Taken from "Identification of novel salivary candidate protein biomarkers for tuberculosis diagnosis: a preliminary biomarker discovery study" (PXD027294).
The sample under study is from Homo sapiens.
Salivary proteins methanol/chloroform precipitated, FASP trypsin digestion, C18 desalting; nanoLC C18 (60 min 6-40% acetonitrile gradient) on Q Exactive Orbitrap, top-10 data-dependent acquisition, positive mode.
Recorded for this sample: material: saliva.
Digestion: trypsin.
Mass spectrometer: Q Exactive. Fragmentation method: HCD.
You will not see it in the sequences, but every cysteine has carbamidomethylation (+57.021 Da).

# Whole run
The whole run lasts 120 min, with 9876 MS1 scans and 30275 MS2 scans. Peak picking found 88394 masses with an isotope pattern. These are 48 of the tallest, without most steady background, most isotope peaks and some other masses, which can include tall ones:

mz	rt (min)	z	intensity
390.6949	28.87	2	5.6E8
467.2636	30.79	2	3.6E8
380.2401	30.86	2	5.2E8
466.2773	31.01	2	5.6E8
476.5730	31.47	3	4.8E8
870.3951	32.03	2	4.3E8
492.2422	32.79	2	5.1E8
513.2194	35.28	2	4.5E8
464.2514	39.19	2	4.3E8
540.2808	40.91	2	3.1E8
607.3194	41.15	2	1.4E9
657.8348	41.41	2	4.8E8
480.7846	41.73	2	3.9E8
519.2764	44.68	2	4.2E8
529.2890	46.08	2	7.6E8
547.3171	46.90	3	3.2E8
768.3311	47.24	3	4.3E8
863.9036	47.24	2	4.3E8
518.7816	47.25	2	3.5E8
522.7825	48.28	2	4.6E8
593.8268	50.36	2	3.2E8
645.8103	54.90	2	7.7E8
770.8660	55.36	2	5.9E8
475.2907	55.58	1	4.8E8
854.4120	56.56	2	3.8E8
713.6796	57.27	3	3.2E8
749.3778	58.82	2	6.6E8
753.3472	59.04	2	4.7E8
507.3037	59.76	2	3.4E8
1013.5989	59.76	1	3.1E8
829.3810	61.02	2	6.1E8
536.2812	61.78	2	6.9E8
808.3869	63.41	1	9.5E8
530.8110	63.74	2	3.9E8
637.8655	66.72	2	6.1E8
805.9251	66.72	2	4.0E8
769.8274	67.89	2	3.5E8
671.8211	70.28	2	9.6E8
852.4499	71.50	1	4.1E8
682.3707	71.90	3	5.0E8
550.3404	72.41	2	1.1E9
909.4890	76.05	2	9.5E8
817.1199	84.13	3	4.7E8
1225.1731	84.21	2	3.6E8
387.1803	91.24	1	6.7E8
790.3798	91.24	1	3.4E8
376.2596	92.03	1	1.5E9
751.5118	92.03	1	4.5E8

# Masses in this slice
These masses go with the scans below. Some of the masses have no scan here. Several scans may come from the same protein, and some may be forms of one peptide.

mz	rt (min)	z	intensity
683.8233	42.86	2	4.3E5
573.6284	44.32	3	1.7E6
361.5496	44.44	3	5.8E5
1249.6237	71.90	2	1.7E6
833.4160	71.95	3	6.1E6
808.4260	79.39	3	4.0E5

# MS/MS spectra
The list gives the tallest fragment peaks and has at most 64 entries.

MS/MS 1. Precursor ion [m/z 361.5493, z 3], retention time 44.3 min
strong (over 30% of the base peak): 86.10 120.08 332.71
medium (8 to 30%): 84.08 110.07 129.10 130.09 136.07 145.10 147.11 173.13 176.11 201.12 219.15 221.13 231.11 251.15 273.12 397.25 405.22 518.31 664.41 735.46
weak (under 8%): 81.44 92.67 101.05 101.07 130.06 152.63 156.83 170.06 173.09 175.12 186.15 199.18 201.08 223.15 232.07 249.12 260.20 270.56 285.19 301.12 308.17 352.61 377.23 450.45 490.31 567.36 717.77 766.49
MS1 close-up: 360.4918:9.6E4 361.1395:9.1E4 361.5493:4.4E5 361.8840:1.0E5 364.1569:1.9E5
Matches:
#1 VFTAPGLHLK [very strong, 98%]
Matched peaks: 147.11 is y1, 260.20 is y2, 397.25 is y3, 567.36 is y5, 664.41 is y6, 332.71 is y6^2, 735.46 is y7, 129.10 is y1-H2O, 130.09 is y1-NH3, 219.15 is a2, 145.10 is internal TA-CO, 173.09 is internal TA, 221.13 is internal FT-CO, 223.15 is internal LH-CO, 231.11 is internal FT-H2O, 249.12 is internal FT, 251.15 is internal LH, 308.17 is internal GLH, 405.22 is internal PGLH, 518.31 is internal PGLHL, 84.08 is imm. K-NH3, 86.10 is imm. L/I, 110.07 is imm. H, 120.08 is imm. F

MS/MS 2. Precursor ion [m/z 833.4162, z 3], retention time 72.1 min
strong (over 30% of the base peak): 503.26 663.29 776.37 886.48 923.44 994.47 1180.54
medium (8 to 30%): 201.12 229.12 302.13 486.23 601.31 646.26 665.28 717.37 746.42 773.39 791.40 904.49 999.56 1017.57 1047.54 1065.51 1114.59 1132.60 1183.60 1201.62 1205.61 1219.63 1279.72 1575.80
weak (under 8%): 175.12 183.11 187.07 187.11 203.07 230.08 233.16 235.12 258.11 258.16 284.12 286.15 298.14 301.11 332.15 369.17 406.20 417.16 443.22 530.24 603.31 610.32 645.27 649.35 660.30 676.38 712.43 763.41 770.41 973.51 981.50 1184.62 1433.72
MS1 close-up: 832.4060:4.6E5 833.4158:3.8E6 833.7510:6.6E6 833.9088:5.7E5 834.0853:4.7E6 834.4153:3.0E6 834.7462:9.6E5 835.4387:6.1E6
Matches:
#1 EVGTPHGIILDSVDAAFICPGSSR [very strong, 99%]
Matched peaks: 175.12 is y1, 406.20 is y4, 503.26 is y5, 663.29 is y6, 332.15 is y6^2, 776.37 is y7, 923.44 is y8, 994.47 is y9, 1065.51 is y10, 1180.54 is y11, 229.12 is b2, 791.40 is b8, 904.49 is b9, 1017.57 is b10, 1132.60 is b11, 1219.63 is b12, 610.32 is b12^2, 1433.72 is b14, 717.37 is b14^2, 1575.80 is b16, 486.23 is y5-NH3, 645.27 is y6-H2O, 646.26 is y6-NH3, 369.17 is b4-H2O, 660.30 is b7-H2O, 773.39 is b8-H2O, 886.48 is b9-H2O, 999.56 is b10-H2O, 1114.59 is b11-H2O, 1201.62 is b12-H2O, 601.31 is b12-H2O^2, 201.12 is a2, 763.41 is a8, 187.07 is internal DA, 187.11 is internal SV, 203.07 is internal DS, 235.12 is internal PH, 258.11 is internal DAA, 284.12 is internal DSV-H2O, 302.13 is internal DSV, 417.16 is internal DSVD

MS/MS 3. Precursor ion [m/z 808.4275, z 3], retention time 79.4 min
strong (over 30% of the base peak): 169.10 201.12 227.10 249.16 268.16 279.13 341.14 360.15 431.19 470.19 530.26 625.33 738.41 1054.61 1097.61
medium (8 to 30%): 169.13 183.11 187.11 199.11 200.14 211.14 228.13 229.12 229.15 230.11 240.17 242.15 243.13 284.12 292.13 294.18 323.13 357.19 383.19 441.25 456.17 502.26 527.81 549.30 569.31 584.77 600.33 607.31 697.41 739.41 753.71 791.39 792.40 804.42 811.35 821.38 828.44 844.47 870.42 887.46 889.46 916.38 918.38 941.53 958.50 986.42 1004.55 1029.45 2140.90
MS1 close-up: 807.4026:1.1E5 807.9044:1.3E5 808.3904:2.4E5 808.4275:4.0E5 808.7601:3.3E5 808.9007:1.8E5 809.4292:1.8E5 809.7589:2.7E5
Matches: no reliable match

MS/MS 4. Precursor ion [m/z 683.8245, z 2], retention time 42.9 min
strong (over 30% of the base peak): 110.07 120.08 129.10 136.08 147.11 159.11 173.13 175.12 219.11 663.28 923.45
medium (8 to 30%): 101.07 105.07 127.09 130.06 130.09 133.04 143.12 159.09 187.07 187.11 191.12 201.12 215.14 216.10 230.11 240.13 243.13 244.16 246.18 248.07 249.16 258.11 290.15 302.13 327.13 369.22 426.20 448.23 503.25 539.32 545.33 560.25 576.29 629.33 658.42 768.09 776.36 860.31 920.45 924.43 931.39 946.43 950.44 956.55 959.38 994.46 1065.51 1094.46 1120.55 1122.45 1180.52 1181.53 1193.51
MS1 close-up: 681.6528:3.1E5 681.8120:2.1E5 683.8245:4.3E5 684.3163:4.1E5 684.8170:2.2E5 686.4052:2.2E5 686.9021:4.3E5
Compared with scan 2, this peptide measures about 1131.59 Da lighter. The peaks in common include that scan's y1, y5, y6, y7, y8, y9, y10 and y11. Shifted by that mass: scan 2's b14 to 302.13 (b3 here).
Matches:
#1 SVDAAFICPGSSR [very strong, 99%]
Matched peaks: 175.12 is y1, 503.25 is y5, 663.28 is y6, 776.36 is y7, 923.45 is y8, 994.46 is y9, 1065.51 is y10, 1180.52 is y11, 187.11 is b2, 302.13 is b3, 426.20 is b5-H2O, 159.11 is a2, 258.11 is internal DAA, 290.15 is internal AAF, 120.08 is imm. F, 133.04 is imm. C(cam), 1181.53 is y11+i

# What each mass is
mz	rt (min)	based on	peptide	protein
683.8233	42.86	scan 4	SVDAAFICPGSSR	HPX
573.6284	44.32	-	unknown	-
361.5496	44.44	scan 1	VFTAPGLHLK	AGT
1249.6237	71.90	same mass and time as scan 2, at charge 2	EVGTPHGIILDSVDAAFICPGSSR	HPX
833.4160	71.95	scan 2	EVGTPHGIILDSVDAAFICPGSSR	HPX
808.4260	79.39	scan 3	unknown	-

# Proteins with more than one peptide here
- Scans 2 and 4: 2 peptides of Hemopexin (HPX, P02790). These scans cover residues 348-371 of its 462 residues.